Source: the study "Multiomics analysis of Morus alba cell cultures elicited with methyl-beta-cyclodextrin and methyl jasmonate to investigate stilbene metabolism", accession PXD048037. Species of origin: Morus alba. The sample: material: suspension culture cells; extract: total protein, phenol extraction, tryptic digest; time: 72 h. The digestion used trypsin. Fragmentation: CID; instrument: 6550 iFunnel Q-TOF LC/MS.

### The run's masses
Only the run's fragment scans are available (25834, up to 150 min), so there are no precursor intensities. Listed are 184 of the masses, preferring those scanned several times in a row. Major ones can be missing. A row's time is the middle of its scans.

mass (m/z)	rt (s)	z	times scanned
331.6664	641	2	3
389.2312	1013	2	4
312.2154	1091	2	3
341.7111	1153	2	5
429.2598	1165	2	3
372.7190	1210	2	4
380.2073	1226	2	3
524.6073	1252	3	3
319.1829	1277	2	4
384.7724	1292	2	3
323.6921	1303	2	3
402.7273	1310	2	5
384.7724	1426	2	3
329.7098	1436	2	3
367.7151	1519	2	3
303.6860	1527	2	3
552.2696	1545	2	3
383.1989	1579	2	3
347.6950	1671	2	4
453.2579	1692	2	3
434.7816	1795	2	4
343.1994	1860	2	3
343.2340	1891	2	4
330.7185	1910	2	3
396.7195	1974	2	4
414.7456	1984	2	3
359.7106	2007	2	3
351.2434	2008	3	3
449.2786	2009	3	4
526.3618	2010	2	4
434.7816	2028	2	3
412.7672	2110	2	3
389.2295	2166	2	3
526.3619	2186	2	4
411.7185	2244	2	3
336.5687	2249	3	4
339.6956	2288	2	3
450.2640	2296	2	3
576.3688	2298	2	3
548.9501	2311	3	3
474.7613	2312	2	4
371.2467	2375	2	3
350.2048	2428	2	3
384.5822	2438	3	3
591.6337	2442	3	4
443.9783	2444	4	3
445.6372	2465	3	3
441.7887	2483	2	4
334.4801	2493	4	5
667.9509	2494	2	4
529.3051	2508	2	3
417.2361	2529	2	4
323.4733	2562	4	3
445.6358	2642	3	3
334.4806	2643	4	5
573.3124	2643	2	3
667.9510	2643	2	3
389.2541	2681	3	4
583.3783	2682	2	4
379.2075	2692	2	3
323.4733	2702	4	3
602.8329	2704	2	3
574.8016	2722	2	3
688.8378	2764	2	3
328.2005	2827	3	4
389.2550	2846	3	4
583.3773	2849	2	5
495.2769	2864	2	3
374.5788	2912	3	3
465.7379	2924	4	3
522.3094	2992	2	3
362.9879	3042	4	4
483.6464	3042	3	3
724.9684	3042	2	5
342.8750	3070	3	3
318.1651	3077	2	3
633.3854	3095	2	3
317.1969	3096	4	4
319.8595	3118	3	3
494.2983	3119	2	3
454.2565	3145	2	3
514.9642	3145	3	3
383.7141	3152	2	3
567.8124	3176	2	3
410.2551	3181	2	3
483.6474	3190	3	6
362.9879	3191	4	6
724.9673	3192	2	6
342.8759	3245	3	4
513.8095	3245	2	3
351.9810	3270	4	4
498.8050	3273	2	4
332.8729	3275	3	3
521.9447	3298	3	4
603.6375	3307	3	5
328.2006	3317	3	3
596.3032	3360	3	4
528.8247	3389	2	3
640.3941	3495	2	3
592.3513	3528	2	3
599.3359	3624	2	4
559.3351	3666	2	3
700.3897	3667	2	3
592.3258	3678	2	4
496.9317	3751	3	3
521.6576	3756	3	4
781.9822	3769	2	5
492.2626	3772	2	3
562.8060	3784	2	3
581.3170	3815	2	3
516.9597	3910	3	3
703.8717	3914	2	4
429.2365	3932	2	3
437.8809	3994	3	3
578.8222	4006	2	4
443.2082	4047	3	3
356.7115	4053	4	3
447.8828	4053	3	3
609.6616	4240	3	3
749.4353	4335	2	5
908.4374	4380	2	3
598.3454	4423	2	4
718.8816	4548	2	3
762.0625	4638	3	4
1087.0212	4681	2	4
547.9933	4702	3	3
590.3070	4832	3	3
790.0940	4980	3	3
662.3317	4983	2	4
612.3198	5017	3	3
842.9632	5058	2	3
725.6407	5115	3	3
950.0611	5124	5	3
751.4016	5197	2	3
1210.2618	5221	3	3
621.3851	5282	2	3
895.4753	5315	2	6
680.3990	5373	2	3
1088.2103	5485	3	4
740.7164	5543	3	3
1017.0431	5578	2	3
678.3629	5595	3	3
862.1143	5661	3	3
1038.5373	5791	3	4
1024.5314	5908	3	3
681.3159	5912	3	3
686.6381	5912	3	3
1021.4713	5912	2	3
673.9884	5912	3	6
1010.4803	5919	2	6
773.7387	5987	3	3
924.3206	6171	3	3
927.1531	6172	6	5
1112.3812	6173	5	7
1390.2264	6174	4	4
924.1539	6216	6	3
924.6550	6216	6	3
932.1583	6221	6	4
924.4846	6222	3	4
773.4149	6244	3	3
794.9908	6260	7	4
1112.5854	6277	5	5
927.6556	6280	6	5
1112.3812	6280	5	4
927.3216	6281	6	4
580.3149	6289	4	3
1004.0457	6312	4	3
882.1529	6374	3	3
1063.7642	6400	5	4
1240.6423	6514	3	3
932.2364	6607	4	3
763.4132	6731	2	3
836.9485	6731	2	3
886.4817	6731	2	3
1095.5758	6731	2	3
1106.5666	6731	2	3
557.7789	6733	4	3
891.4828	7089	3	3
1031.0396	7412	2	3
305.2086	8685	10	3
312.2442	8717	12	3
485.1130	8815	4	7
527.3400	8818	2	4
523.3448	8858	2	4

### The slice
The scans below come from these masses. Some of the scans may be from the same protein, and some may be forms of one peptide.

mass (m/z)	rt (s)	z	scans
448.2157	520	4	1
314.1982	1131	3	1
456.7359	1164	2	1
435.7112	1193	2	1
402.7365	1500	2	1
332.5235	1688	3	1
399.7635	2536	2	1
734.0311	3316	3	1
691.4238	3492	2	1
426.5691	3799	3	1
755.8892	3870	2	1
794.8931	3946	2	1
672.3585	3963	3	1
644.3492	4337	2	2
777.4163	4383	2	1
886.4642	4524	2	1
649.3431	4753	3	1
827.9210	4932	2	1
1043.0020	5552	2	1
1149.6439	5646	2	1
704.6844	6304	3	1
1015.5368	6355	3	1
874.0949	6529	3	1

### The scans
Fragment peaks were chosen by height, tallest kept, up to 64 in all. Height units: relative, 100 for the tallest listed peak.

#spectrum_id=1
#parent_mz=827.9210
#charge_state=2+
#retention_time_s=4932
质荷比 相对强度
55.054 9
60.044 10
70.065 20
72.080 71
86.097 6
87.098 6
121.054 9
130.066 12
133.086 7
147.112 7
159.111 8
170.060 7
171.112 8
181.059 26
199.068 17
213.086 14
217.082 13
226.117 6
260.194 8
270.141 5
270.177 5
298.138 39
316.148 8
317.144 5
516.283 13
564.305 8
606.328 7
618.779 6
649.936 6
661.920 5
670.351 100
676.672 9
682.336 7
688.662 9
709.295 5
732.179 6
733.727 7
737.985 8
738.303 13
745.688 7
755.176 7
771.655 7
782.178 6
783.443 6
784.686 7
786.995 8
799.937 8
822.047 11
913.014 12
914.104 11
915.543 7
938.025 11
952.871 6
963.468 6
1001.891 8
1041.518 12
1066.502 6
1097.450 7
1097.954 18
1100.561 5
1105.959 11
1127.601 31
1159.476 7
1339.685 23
Possible identities: {"ESVPDPDNLELWLK": 0.90}
Fragment annotation: 670.351 -> y11²⁺, 72.080 -> immonium V, 298.138 -> b3-H2O, 1127.601 -> y9, 1339.685 -> y11, 70.065 -> immonium P, 199.068 -> b2-H2O, 213.086 -> PD internal, 217.082 -> b2, 60.044 -> immonium S, 316.148 -> b3, 260.194 -> y2, 564.305 -> y9²⁺, 147.112 -> y1, 682.336 -> PDNLEL internal, 915.543 -> y7, 86.097 -> immonium L/I

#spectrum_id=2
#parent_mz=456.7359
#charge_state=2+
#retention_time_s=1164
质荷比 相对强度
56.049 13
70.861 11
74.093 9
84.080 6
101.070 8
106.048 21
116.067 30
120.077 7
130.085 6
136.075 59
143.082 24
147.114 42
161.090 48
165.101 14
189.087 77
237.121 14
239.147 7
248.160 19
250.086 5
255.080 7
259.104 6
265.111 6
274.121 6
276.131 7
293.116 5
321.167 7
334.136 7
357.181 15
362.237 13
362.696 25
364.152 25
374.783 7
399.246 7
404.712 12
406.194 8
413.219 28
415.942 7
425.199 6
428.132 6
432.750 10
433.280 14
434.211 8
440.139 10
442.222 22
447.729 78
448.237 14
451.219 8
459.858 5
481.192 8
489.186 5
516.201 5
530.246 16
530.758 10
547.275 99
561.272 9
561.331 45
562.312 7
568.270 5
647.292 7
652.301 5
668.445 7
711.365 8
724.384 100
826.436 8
Possible identities: {"STYEAITK": 0.99}
Fragment annotation: 724.384 -> y6, 447.729 -> prec-H2O²⁺, 189.087 -> b2, 136.075 -> immonium Y, 161.090 -> a2, 561.331 -> y5, 147.114 -> y1, 413.219 -> y7²⁺, 364.152 -> YEA internal, 362.696 -> y6²⁺, 248.160 -> y2, 404.712 -> y7-NH3²⁺, 481.192 -> b4, 334.136 -> b3-H2O, 647.292 -> b6-H2O, 130.085 -> y1-NH3, 84.080 -> immonium K-NH3

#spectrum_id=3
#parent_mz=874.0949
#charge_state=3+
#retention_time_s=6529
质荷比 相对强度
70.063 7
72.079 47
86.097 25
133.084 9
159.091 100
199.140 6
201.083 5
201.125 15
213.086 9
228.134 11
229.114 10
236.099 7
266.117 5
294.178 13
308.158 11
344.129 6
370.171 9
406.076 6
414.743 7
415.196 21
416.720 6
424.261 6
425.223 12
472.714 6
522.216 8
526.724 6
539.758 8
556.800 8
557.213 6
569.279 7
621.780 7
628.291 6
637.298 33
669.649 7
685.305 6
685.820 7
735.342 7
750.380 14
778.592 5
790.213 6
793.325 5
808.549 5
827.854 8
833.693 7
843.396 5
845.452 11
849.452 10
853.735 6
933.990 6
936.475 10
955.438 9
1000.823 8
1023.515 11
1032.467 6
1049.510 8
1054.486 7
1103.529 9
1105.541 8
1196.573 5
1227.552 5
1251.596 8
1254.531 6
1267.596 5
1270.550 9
Possible identities: {"DIWPSNEEVAEVVQSSVLPDMFK via the M+1 peak": 0.65, "DIWPSNEEVAEVVQ[Deamidated]SSVLPDMFK": 0.15, "DIWPSN[Deamidated]EEVAEVVQSSVLPDMFK": 0.05}
Fragment annotation for the first candidate: 159.091 -> immonium W, 72.079 -> immonium V, 637.298 -> y5, 86.097 -> immonium L/I, 415.196 -> b3, 201.125 -> a2, 750.380 -> y6, 294.178 -> y2, 425.223 -> y3, 228.134 -> VQ internal, 1023.515 -> y9, 849.452 -> y7, 229.114 -> b2, 936.475 -> y8, 1270.550 -> b11, 213.086 -> PD internal, 70.063 -> immonium P, 557.213 -> PSNEE internal, 416.720 -> y7-NH3²⁺

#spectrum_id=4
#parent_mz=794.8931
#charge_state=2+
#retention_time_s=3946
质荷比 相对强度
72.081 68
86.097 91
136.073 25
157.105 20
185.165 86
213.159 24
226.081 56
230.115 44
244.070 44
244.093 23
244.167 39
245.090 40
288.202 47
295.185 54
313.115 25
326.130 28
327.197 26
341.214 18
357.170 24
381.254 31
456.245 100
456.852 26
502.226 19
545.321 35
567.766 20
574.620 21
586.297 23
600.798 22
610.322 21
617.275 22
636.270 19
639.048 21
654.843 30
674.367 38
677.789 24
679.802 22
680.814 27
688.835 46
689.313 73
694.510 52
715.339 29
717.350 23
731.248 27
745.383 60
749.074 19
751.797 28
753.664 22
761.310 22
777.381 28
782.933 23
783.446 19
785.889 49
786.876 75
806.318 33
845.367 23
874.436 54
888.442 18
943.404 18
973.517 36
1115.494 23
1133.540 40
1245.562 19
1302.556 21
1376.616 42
Possible identities: {"VLNEC[Carbamidomethyl]VEAEAWLR": 0.99}
Fragment annotation: 456.245 -> b4, 86.097 -> immonium L/I, 185.165 -> a2, 72.081 -> immonium V, 874.436 -> y7, 785.889 -> prec-H2O²⁺, 288.202 -> y2, 1376.616 -> y11, 1133.540 -> y9, 674.367 -> y5, 973.517 -> y8, 545.321 -> y4, 715.339 -> b6, 327.197 -> b3, 213.159 -> b2, 1115.494 -> b10, 679.802 -> y11-H2O²⁺, 1245.562 -> y10-NH3

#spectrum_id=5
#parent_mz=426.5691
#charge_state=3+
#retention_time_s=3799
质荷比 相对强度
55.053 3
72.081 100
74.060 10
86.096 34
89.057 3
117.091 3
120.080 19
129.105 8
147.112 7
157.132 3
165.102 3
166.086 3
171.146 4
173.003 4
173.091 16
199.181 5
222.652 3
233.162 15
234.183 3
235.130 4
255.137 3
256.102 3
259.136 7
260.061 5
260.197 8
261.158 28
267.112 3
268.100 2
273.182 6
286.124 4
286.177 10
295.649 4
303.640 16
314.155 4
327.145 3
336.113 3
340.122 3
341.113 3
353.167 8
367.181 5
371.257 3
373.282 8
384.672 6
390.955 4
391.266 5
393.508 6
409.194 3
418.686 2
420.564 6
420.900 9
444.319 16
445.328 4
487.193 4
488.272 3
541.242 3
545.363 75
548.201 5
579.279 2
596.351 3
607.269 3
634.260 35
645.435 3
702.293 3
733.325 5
Possible identities: {"FHSDFVTAIIK": 0.99}
Fragment annotation: 72.081 -> immonium V, 545.363 -> y5, 634.260 -> b5, 86.096 -> immonium L/I, 120.080 -> immonium F, 173.091 -> TA internal, 444.319 -> y4, 286.177 -> TAI internal, 74.060 -> y1²⁺, 420.900 -> prec-NH3³⁺, 373.282 -> y3, 260.197 -> y2, 147.112 -> y1, 420.564 -> prec-H2O³⁺, 273.182 -> y5²⁺, 733.325 -> b6, 487.193 -> b4, 340.122 -> HSD internal, 488.272 -> y9-H2O²⁺

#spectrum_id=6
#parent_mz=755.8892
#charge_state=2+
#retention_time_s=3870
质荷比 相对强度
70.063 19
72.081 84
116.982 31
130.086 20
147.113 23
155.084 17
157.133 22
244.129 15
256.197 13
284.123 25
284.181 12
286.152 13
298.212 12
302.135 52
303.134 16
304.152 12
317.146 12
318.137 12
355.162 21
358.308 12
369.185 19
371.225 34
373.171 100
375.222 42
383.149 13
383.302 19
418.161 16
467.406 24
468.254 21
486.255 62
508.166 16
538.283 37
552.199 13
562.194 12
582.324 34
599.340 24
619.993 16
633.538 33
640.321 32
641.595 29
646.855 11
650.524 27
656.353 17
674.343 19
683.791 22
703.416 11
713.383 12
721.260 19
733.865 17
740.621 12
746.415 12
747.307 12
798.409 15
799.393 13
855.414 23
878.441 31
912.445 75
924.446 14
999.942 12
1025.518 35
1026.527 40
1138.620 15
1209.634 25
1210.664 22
Possible identities: {"DSVAILGGPYYEVK": 0.90}
Fragment annotation: 373.171 -> b4, 72.081 -> immonium V, 912.445 -> y8, 486.255 -> b5, 302.135 -> b3, 375.222 -> y3, 1026.527 -> y9+i, 538.283 -> y4, 1025.518 -> y9, 284.123 -> b3-H2O, 1209.634 -> y11, 599.340 -> b6, 855.414 -> y7, 147.113 -> y1, 355.162 -> b4-H2O, 130.086 -> y1-NH3, 70.063 -> immonium P, 656.353 -> b7, 1138.620 -> y10, 798.409 -> y6, 713.383 -> b8, 298.212 -> AIL internal

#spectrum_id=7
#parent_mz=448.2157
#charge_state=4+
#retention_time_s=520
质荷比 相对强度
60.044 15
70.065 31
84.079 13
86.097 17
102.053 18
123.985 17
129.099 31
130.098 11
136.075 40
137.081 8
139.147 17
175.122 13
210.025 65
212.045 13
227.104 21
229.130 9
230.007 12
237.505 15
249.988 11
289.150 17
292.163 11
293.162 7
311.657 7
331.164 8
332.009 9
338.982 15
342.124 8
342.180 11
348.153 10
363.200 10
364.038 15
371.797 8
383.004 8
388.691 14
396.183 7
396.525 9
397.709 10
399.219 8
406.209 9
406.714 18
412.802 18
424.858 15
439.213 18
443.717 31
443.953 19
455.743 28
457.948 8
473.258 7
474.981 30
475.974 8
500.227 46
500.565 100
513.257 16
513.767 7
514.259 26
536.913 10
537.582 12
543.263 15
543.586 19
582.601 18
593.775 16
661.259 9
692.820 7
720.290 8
Possible identities: {"YKPESC[Carbamidomethyl]DVQAHKGDR": 0.99}
Fragment annotation: 500.227 -> y13³⁺, 136.075 -> immonium Y, 70.065 -> immonium P, 455.743 -> y8²⁺, 443.953 -> prec-NH3⁴⁺, 102.053 -> immonium E, 513.257 -> y9²⁺, 60.044 -> immonium S, 424.858 -> y11³⁺, 84.079 -> immonium K-NH3, 292.163 -> b2, 342.180 -> y6²⁺, 229.130 -> y4-H2O²⁺, 406.209 -> y7²⁺

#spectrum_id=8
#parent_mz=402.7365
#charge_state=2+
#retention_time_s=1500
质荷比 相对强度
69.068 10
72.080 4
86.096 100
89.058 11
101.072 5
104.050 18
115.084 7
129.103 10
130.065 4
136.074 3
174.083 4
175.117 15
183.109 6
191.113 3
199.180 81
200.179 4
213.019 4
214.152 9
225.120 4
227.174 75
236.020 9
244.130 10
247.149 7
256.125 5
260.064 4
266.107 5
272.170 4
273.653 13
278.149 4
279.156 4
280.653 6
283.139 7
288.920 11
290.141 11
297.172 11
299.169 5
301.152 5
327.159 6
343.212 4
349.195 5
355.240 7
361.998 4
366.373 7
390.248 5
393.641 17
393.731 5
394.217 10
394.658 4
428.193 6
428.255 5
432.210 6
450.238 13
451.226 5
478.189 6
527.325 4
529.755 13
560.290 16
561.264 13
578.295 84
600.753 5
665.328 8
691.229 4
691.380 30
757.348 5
Possible identities: {"LLQTAMK": 0.95}
Fragment annotation: 86.096 -> immonium L/I, 578.295 -> y5, 199.180 -> a2, 227.174 -> b2, 691.380 -> y6, 104.050 -> immonium M, 560.290 -> y5-H2O, 450.238 -> y4, 561.264 -> y5-NH3, 394.217 -> prec-NH3²⁺, 129.103 -> y1-H2O, 355.240 -> b3, 283.139 -> QTA-H2O internal, 349.195 -> y3, 393.731 -> prec-H2O²⁺, 301.152 -> QTA internal, 278.149 -> y2, 527.325 -> b5

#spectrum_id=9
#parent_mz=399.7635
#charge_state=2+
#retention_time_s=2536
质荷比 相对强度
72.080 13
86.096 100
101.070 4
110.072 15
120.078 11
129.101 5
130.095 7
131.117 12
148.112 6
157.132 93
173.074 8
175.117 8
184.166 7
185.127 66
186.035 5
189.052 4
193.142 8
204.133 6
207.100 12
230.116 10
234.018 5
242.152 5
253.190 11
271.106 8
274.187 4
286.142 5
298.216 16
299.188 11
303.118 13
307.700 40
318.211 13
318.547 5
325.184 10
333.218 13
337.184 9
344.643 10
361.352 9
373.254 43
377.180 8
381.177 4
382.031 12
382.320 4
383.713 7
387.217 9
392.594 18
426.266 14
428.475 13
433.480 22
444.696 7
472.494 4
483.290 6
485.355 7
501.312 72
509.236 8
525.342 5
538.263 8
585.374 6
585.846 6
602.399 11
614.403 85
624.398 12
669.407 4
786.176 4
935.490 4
Possible identities: {"ALIQVVR": 0.95}
Fragment annotation: 86.096 -> immonium L/I, 157.132 -> a2, 614.403 -> y5, 501.312 -> y4, 185.127 -> b2, 373.254 -> y3, 307.700 -> y5²⁺, 298.216 -> b3, 426.266 -> b4, 72.080 -> immonium V, 624.398 -> b6, 299.188 -> y5-NH3²⁺, 175.117 -> y1, 525.342 -> b5, 101.070 -> immonium Q, 274.187 -> y2

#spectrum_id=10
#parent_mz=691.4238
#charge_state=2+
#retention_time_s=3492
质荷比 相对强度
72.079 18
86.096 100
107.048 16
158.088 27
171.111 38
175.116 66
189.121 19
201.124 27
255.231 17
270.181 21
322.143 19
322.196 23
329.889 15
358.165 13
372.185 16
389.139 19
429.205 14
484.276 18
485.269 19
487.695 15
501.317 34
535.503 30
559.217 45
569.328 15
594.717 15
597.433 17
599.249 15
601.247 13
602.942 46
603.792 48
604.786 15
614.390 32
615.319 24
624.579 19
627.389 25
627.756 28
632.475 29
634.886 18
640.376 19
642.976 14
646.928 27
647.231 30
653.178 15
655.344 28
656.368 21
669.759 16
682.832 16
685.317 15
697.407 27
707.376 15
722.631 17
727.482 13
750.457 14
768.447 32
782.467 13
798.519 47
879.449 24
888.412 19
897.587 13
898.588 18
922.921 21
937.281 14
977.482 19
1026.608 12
Possible identities: {"ILEEVALIPTKR": 0.99}
Fragment annotation: 86.096 -> immonium L/I, 175.116 -> y1, 798.519 -> y7, 501.317 -> y4, 768.447 -> b7, 614.390 -> y5, 485.269 -> b4, 72.079 -> immonium V, 634.886 -> y11²⁺, 569.328 -> y10-H2O²⁺, 897.587 -> y8, 727.482 -> y6

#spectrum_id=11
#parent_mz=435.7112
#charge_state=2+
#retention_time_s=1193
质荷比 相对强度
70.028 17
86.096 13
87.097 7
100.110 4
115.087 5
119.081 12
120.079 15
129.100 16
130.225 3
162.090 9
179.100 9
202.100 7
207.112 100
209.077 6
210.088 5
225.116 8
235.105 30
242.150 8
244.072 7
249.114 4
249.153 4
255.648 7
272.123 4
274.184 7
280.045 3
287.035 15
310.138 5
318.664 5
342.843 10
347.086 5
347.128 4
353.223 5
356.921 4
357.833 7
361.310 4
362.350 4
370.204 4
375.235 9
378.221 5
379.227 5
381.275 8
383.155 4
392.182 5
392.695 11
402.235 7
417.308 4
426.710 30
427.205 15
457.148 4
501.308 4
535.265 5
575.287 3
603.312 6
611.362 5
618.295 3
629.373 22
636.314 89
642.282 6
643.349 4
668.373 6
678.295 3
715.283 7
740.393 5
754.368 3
Possible identities: {"SFTC[Carbamidomethyl]TVR": 0.85}
Fragment annotation: 207.112 -> a2, 636.314 -> y5, 426.710 -> prec-H2O²⁺, 235.105 -> b2, 427.205 -> prec-NH3²⁺, 120.079 -> immonium F, 375.235 -> y3, 274.184 -> y2, 318.664 -> y5²⁺, 535.265 -> y4, 678.295 -> b6-H2O, 618.295 -> y5-H2O

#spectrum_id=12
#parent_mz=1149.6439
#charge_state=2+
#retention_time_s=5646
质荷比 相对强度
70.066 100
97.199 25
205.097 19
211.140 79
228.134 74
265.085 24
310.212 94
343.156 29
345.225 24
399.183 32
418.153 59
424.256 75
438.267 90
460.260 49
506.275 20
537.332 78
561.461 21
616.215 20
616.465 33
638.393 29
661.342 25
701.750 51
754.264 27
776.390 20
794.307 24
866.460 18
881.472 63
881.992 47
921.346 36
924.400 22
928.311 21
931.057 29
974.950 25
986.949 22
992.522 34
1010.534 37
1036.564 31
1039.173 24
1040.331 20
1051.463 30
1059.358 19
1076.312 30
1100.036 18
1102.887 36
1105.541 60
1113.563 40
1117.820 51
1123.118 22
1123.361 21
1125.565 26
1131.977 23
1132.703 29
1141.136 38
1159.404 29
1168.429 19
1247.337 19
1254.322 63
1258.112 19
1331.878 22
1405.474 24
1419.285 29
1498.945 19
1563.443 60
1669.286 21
Possible identities: {"INPLVPVDLVIDHSVQVDVAR": 0.90}
Fragment annotation: 70.066 -> immonium P, 310.212 -> PLV internal, 438.267 -> b4, 537.332 -> b5, 424.256 -> NPLV internal, 228.134 -> b2, 881.472 -> y16²⁺, 460.260 -> y4, 1141.136 -> prec-NH3²⁺, 1010.534 -> y9, 992.522 -> y9-H2O, 1125.565 -> y10, 345.225 -> y3

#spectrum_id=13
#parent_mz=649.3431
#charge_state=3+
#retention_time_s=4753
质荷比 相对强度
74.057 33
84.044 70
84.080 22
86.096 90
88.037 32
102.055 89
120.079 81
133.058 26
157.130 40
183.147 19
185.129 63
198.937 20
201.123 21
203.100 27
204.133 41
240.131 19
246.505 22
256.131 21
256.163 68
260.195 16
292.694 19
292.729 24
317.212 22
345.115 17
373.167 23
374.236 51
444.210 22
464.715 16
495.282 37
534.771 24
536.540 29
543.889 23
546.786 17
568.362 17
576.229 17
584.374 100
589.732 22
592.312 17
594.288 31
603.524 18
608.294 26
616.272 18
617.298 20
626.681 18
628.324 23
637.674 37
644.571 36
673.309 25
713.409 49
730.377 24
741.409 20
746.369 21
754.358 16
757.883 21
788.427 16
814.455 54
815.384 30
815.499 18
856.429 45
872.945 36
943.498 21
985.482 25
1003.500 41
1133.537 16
Possible identities: {"ALAGTVDIDFETEPIGLGK": 0.99}
Fragment annotation: 584.374 -> y6, 86.096 -> immonium L/I, 102.055 -> immonium E, 120.079 -> immonium F, 84.044 -> immonium E-H2O, 256.163 -> b3, 185.129 -> b2, 814.455 -> y8, 374.236 -> y4, 713.409 -> y7, 856.429 -> b9, 1003.500 -> b10, 204.133 -> y2, 157.130 -> a2, 495.282 -> b6-H2O, 872.945 -> y17-NH3²⁺, 594.288 -> y11-H2O²⁺, 985.482 -> b10-H2O, 628.324 -> b7, 373.167 -> GTVD internal, 84.080 -> immonium K-NH3, 317.212 -> y3, 943.498 -> y9, 201.123 -> TV internal, 757.883 -> y14-H2O²⁺, 741.409 -> b8, 292.694 -> y6²⁺

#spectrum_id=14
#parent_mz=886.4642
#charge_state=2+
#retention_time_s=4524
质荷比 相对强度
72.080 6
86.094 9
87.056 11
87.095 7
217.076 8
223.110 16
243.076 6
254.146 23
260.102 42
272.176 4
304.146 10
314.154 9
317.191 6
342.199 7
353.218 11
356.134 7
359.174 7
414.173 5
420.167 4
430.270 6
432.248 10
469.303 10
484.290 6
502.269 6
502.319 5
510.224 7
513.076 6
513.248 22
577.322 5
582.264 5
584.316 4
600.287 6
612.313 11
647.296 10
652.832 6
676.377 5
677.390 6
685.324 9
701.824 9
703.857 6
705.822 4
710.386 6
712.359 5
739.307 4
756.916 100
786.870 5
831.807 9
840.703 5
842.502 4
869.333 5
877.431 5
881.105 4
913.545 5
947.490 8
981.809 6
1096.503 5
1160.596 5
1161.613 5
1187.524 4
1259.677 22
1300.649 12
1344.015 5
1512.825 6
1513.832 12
Possible identities: {"VC[Carbamidomethyl]PGVVSC[Carbamidomethyl]ADILAIAAR": 0.99}
Fragment annotation: 756.916 -> y15²⁺, 260.102 -> b2, 254.146 -> PGV internal, 1259.677 -> y12, 513.248 -> b5, 353.218 -> PGVV internal, 612.313 -> b6, 86.094 -> immonium L/I, 342.199 -> DIL internal, 1512.825 -> y15, 317.191 -> y3, 430.270 -> y4, 72.080 -> immonium V, 484.290 -> y5-NH3, 913.545 -> y9, 414.173 -> b4, 1160.596 -> y11, 584.316 -> a6, 842.502 -> y8

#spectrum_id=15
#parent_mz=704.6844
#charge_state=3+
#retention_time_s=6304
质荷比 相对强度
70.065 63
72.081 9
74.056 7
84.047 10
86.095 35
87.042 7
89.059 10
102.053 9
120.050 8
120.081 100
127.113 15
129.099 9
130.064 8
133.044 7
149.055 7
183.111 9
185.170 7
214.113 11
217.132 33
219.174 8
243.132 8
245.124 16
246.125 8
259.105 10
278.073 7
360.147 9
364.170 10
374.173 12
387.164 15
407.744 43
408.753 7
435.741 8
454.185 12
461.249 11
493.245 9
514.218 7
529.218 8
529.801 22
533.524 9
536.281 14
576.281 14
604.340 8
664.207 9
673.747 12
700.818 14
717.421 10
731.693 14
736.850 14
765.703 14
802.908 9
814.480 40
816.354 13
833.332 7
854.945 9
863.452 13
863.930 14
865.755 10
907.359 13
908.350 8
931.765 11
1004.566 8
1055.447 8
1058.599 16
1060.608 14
Possible identities: {"EFQVNEC[Carbamidomethyl]FPFPIALSWK": 0.90}
Fragment annotation: 120.081 -> immonium F, 70.065 -> immonium P, 407.744 -> y7²⁺, 814.480 -> y7, 86.095 -> immonium L/I, 529.801 -> y9²⁺, 1058.599 -> y9, 387.164 -> b3-H2O, 907.359 -> b7, 259.105 -> b2-H2O, 717.421 -> y6, 72.081 -> immonium V, 604.340 -> y5, 133.044 -> immonium C(cam)

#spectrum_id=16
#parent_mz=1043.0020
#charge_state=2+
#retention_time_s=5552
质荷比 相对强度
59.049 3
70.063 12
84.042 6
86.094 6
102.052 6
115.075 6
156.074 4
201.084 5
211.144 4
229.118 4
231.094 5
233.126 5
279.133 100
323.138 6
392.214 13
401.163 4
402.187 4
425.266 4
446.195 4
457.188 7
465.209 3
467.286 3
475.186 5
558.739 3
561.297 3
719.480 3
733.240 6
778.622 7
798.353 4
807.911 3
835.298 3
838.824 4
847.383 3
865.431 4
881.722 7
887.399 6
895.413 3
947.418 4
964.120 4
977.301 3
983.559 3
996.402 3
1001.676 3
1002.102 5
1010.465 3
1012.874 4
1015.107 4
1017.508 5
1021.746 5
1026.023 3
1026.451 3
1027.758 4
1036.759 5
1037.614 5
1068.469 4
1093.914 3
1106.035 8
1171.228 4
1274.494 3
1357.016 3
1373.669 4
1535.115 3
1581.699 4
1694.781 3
Possible identities: not identified

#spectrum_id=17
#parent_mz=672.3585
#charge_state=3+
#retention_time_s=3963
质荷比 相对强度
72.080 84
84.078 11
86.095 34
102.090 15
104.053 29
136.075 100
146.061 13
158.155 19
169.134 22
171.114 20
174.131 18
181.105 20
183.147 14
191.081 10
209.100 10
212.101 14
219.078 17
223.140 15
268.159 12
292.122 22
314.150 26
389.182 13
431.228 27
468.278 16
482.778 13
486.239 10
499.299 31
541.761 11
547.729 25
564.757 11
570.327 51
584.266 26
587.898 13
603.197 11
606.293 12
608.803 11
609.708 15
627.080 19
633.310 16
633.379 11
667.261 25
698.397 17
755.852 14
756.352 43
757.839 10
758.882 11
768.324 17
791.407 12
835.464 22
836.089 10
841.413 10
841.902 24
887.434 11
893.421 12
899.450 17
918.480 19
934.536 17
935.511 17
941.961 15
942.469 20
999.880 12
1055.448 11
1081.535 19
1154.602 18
Possible identities: {"HAVILVSDVYGYQAPNLR": 0.90}
Fragment annotation: 136.075 -> immonium Y, 72.080 -> immonium V, 570.327 -> y5, 86.095 -> immonium L/I, 499.299 -> y4, 431.228 -> y7²⁺, 835.464 -> b8, 181.105 -> a2, 918.480 -> y8, 1081.535 -> y9, 1154.602 -> b11, 934.536 -> b9, 698.397 -> y6, 758.882 -> b14²⁺, 209.100 -> b2

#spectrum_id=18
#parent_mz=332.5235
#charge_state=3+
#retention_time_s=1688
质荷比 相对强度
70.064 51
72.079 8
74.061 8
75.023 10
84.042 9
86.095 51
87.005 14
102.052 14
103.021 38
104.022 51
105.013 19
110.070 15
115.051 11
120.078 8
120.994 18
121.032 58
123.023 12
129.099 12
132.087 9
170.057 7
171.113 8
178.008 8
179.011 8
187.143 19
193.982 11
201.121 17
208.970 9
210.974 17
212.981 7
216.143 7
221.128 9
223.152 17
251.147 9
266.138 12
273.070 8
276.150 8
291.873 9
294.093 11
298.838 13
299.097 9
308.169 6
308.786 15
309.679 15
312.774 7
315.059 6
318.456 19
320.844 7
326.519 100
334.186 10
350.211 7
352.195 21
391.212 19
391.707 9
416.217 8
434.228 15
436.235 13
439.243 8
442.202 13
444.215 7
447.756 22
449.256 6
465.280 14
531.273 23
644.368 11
Possible identities: {"TIHIPTGEK": 0.99}
Fragment annotation: 326.519 -> prec-H2O³⁺, 86.095 -> immonium L/I, 70.064 -> immonium P, 531.273 -> y5, 447.756 -> y8²⁺, 352.195 -> b3, 187.143 -> a2, 391.212 -> y7²⁺, 434.228 -> y4, 110.070 -> immonium H, 465.280 -> b4, 298.838 -> y8³⁺, 266.138 -> y5²⁺, 644.368 -> y6, 334.186 -> b3-H2O, 74.061 -> y1²⁺, 439.243 -> y8-NH3²⁺, 416.217 -> y4-H2O

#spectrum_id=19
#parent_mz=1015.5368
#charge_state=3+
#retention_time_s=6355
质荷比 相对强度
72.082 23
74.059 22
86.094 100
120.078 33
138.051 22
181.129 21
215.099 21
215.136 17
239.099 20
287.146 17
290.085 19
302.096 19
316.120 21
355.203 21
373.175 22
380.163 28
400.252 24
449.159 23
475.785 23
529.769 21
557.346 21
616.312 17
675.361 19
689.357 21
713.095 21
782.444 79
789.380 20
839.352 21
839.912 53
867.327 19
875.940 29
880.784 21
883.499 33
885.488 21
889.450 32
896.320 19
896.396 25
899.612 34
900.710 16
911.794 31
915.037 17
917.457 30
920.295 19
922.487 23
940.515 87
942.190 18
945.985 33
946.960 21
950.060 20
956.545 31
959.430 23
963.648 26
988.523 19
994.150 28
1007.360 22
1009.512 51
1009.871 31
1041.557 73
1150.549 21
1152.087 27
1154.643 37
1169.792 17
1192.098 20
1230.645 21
Possible identities: {"LISHISSFMTLFEGDVILTGTPEGVGPVK": 0.90}
Fragment annotation: 86.094 -> immonium L/I, 940.515 -> y10, 782.444 -> y8, 1041.557 -> y11, 839.912 -> b15²⁺, 1154.643 -> y12, 883.499 -> y9, 945.985 -> b17²⁺, 889.450 -> b16²⁺, 1009.871 -> prec-NH3³⁺, 380.163 -> FMT internal, 400.252 -> y4, 72.082 -> immonium V, 922.487 -> y10-H2O, 885.488 -> b8, 689.357 -> b12²⁺, 1230.645 -> b11, 302.096 -> EGD internal

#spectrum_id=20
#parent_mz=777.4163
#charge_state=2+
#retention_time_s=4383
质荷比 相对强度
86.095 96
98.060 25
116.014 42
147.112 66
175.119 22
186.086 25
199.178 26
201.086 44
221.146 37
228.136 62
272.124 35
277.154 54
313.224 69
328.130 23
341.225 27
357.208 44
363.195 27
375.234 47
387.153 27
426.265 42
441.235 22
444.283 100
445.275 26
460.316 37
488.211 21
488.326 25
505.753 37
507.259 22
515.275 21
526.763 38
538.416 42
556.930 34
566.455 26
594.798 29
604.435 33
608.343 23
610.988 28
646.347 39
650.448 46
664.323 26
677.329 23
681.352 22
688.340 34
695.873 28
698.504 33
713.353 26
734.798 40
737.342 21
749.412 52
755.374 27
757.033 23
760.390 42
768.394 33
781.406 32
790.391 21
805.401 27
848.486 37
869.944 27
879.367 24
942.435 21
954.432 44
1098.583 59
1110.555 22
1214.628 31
Possible identities: {"LGGLDSYVTGFPISK": 0.99}
Fragment annotation: 444.283 -> y4, 86.095 -> immonium L/I, 313.224 -> a4, 147.112 -> y1, 228.136 -> b3, 1098.583 -> y10, 749.412 -> y7, 426.265 -> y4-H2O, 848.486 -> y8, 688.340 -> b7-H2O, 768.394 -> prec-H2O²⁺, 805.401 -> b8, 341.225 -> b4, 1110.555 -> b11

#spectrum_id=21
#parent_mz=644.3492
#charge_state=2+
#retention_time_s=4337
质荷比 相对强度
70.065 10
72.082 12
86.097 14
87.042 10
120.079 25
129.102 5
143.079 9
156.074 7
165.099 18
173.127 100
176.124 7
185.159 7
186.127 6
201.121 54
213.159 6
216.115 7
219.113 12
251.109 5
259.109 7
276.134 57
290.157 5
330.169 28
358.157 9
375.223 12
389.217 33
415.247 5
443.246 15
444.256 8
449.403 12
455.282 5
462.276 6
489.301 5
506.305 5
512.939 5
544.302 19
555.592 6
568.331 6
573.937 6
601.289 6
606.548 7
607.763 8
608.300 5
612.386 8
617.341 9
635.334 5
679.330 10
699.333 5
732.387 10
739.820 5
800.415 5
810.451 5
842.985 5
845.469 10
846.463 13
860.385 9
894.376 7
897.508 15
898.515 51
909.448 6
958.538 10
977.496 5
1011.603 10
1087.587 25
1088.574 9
Possible identities: {"TVEILDELVEK": 0.90}
Fragment annotation: 173.127 -> a2, 201.121 -> b2, 330.169 -> b3, 1087.587 -> y9, 544.302 -> y9²⁺, 443.246 -> b4, 86.097 -> immonium L/I, 72.082 -> immonium V, 375.223 -> y3, 958.538 -> y8, 732.387 -> y6, 845.469 -> y7, 617.341 -> y5, 129.102 -> y1-H2O, 800.415 -> b7

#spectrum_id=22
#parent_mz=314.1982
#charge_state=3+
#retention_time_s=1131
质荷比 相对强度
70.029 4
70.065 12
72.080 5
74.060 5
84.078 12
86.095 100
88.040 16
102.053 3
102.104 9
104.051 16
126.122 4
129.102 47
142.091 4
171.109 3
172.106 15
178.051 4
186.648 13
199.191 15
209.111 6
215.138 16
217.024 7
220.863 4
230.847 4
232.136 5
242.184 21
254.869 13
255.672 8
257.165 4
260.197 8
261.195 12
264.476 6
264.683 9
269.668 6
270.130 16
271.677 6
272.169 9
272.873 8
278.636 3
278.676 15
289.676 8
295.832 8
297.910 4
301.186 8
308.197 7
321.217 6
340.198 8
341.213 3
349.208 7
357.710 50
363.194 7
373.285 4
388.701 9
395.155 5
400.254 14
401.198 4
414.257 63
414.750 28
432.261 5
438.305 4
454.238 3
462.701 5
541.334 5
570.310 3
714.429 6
Possible identities: {"LLKGEVGPK": 0.80}
Fragment annotation: 86.095 -> immonium L/I, 414.257 -> y8²⁺, 357.710 -> y7²⁺, 129.102 -> y1-H2O, 400.254 -> y4, 70.065 -> immonium P, 301.186 -> y3, 308.197 -> prec-H2O³⁺, 714.429 -> y7, 541.334 -> b5, 72.080 -> immonium V, 74.060 -> y1²⁺

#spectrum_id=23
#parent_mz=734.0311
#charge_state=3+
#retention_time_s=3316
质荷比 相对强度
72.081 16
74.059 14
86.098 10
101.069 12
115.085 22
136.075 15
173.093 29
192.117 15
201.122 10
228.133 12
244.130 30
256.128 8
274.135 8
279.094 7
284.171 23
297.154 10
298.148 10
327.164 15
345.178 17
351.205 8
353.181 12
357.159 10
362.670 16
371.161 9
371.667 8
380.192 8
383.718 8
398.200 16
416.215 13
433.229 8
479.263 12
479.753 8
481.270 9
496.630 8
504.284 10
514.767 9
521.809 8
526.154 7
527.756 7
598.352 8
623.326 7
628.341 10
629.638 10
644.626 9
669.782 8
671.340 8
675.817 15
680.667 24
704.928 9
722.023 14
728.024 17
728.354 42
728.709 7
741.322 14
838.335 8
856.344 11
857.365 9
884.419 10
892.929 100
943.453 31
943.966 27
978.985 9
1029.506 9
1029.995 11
Possible identities: {"AATATPGTLYVQVADPNMDHK": 0.90}
Fragment annotation: 892.929 -> y16²⁺, 728.354 -> prec-NH3³⁺, 943.453 -> y17²⁺, 244.130 -> b3, 173.093 -> AT internal, 284.171 -> y2, 115.085 -> a2, 728.024 -> prec-H2O³⁺, 345.178 -> ATAT internal, 72.081 -> immonium V, 398.200 -> b5-H2O, 136.075 -> immonium Y, 327.164 -> ATPG internal, 74.059 -> y1²⁺, 741.322 -> y6, 416.215 -> b5, 228.133 -> VQ internal, 86.098 -> immonium L/I, 504.284 -> LYVQ internal, 297.154 -> b4-H2O, 884.419 -> y16-NH3²⁺, 1029.506 -> y19²⁺, 978.985 -> y18²⁺, 671.340 -> b8, 256.128 -> TPG internal, 838.335 -> y7-H2O

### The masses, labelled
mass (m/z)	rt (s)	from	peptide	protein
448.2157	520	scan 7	YKPESC[Carbamidomethyl]DVQAHKGDR	peptidylprolyl isomerase (W9RP68)
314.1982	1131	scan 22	LLKGEVGPK (uncertain)	a variant or close relative of Aconitate hydratase (W9RLC6), if the peptide is right
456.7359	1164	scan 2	STYEAITK	Aconitate hydratase (W9RLC6)
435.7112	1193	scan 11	SFTC[Carbamidomethyl]TVR	Aconitate hydratase (W9RLC6)
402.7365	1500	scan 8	LLQTAMK	Endoglucanase (W9RC29)
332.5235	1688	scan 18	TIHIPTGEK	a variant or close relative of Aconitate hydratase (W9RLC6)
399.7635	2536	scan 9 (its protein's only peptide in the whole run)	ALIQVVR	ABC transporter B family member 29 (W9QUA0) (rests on one peptide)
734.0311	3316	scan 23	AATATPGTLYVQVADPNMDHK	Endoglucanase (W9RC29)
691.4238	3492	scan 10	ILEEVALIPTKR	40S ribosomal protein S17-4 (W9S189)
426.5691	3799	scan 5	FHSDFVTAIIK	Peroxidase (W9QCN8)
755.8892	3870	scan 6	DSVAILGGPYYEVK	Peroxidase (W9QCN8)
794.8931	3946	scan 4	VLNEC[Carbamidomethyl]VEAEAWLR	Heat shock 70 kDa protein 15 (W9R6E1)
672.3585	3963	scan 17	HAVILVSDVYGYQAPNLR	Dienelactone hydrolase domain-containing protein (W9RU12)
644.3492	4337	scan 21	TVEILDELVEK	CCT-theta (W9RAQ1)
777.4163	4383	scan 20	LGGLDSYVTGFPISK	Dienelactone hydrolase domain-containing protein (W9RU12)
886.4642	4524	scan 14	VC[Carbamidomethyl]PGVVSC[Carbamidomethyl]ADILAIAAR	Peroxidase (W9QCN8)
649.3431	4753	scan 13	ALAGTVDIDFETEPIGLGK	a variant or close relative of Aconitate hydratase (W9RLC6)
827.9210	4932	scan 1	ESVPDPDNLELWLK	Acylpyruvase FAHD1 (W9SF71)
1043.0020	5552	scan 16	unknown	-
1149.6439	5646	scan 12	INPLVPVDLVIDHSVQVDVAR	Aconitate hydratase (W9RLC6)
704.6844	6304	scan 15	EFQVNEC[Carbamidomethyl]FPFPIALSWK	Heat shock 70 kDa protein 15 (W9R6E1)
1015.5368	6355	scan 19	LISHISSFMTLFEGDVILTGTPEGVGPVK	Acylpyruvase FAHD1 (W9SF71)
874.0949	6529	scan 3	DIWPSNEEVAEVVQSSVLPDMFK via the M+1 peak (modification uncertain)	a variant or close relative of Aconitate hydratase (W9RLC6)

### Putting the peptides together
- Scans 1 and 19: 2 peptides of Acylpyruvase FAHD1 (L484_007204, W9SF71, Morus notabilis). These scans cover residues 134-147 and 168-196 of its 221 residues.
- Scans 2, 3, 11, 12, 13 and 18: 6 peptides of Aconitate hydratase (L484_001993, W9RLC6, Morus notabilis) or of its close relatives. Scan 22 may belong here too.
- Scans 4 and 15: 2 peptides of Heat shock 70 kDa protein 15 (L484_026175, W9R6E1, Morus notabilis). These scans cover residues 388-404 and 737-749 of its 860 residues.
- Scans 5, 6 and 14: 3 peptides of Peroxidase (L484_002213, W9QCN8, Morus notabilis). These scans cover residues 119-149 and 294-304 of its 326 residues.
- Scans 8 and 23: 2 peptides of Endoglucanase (L484_015352, W9RC29, Morus notabilis). These scans cover residues 132-152 and 204-210 of its 495 residues.
- Scans 17 and 20: 2 peptides of Dienelactone hydrolase domain-containing protein (L484_010046, W9RU12, Morus notabilis). These scans cover residues 52-84 of its 527 residues.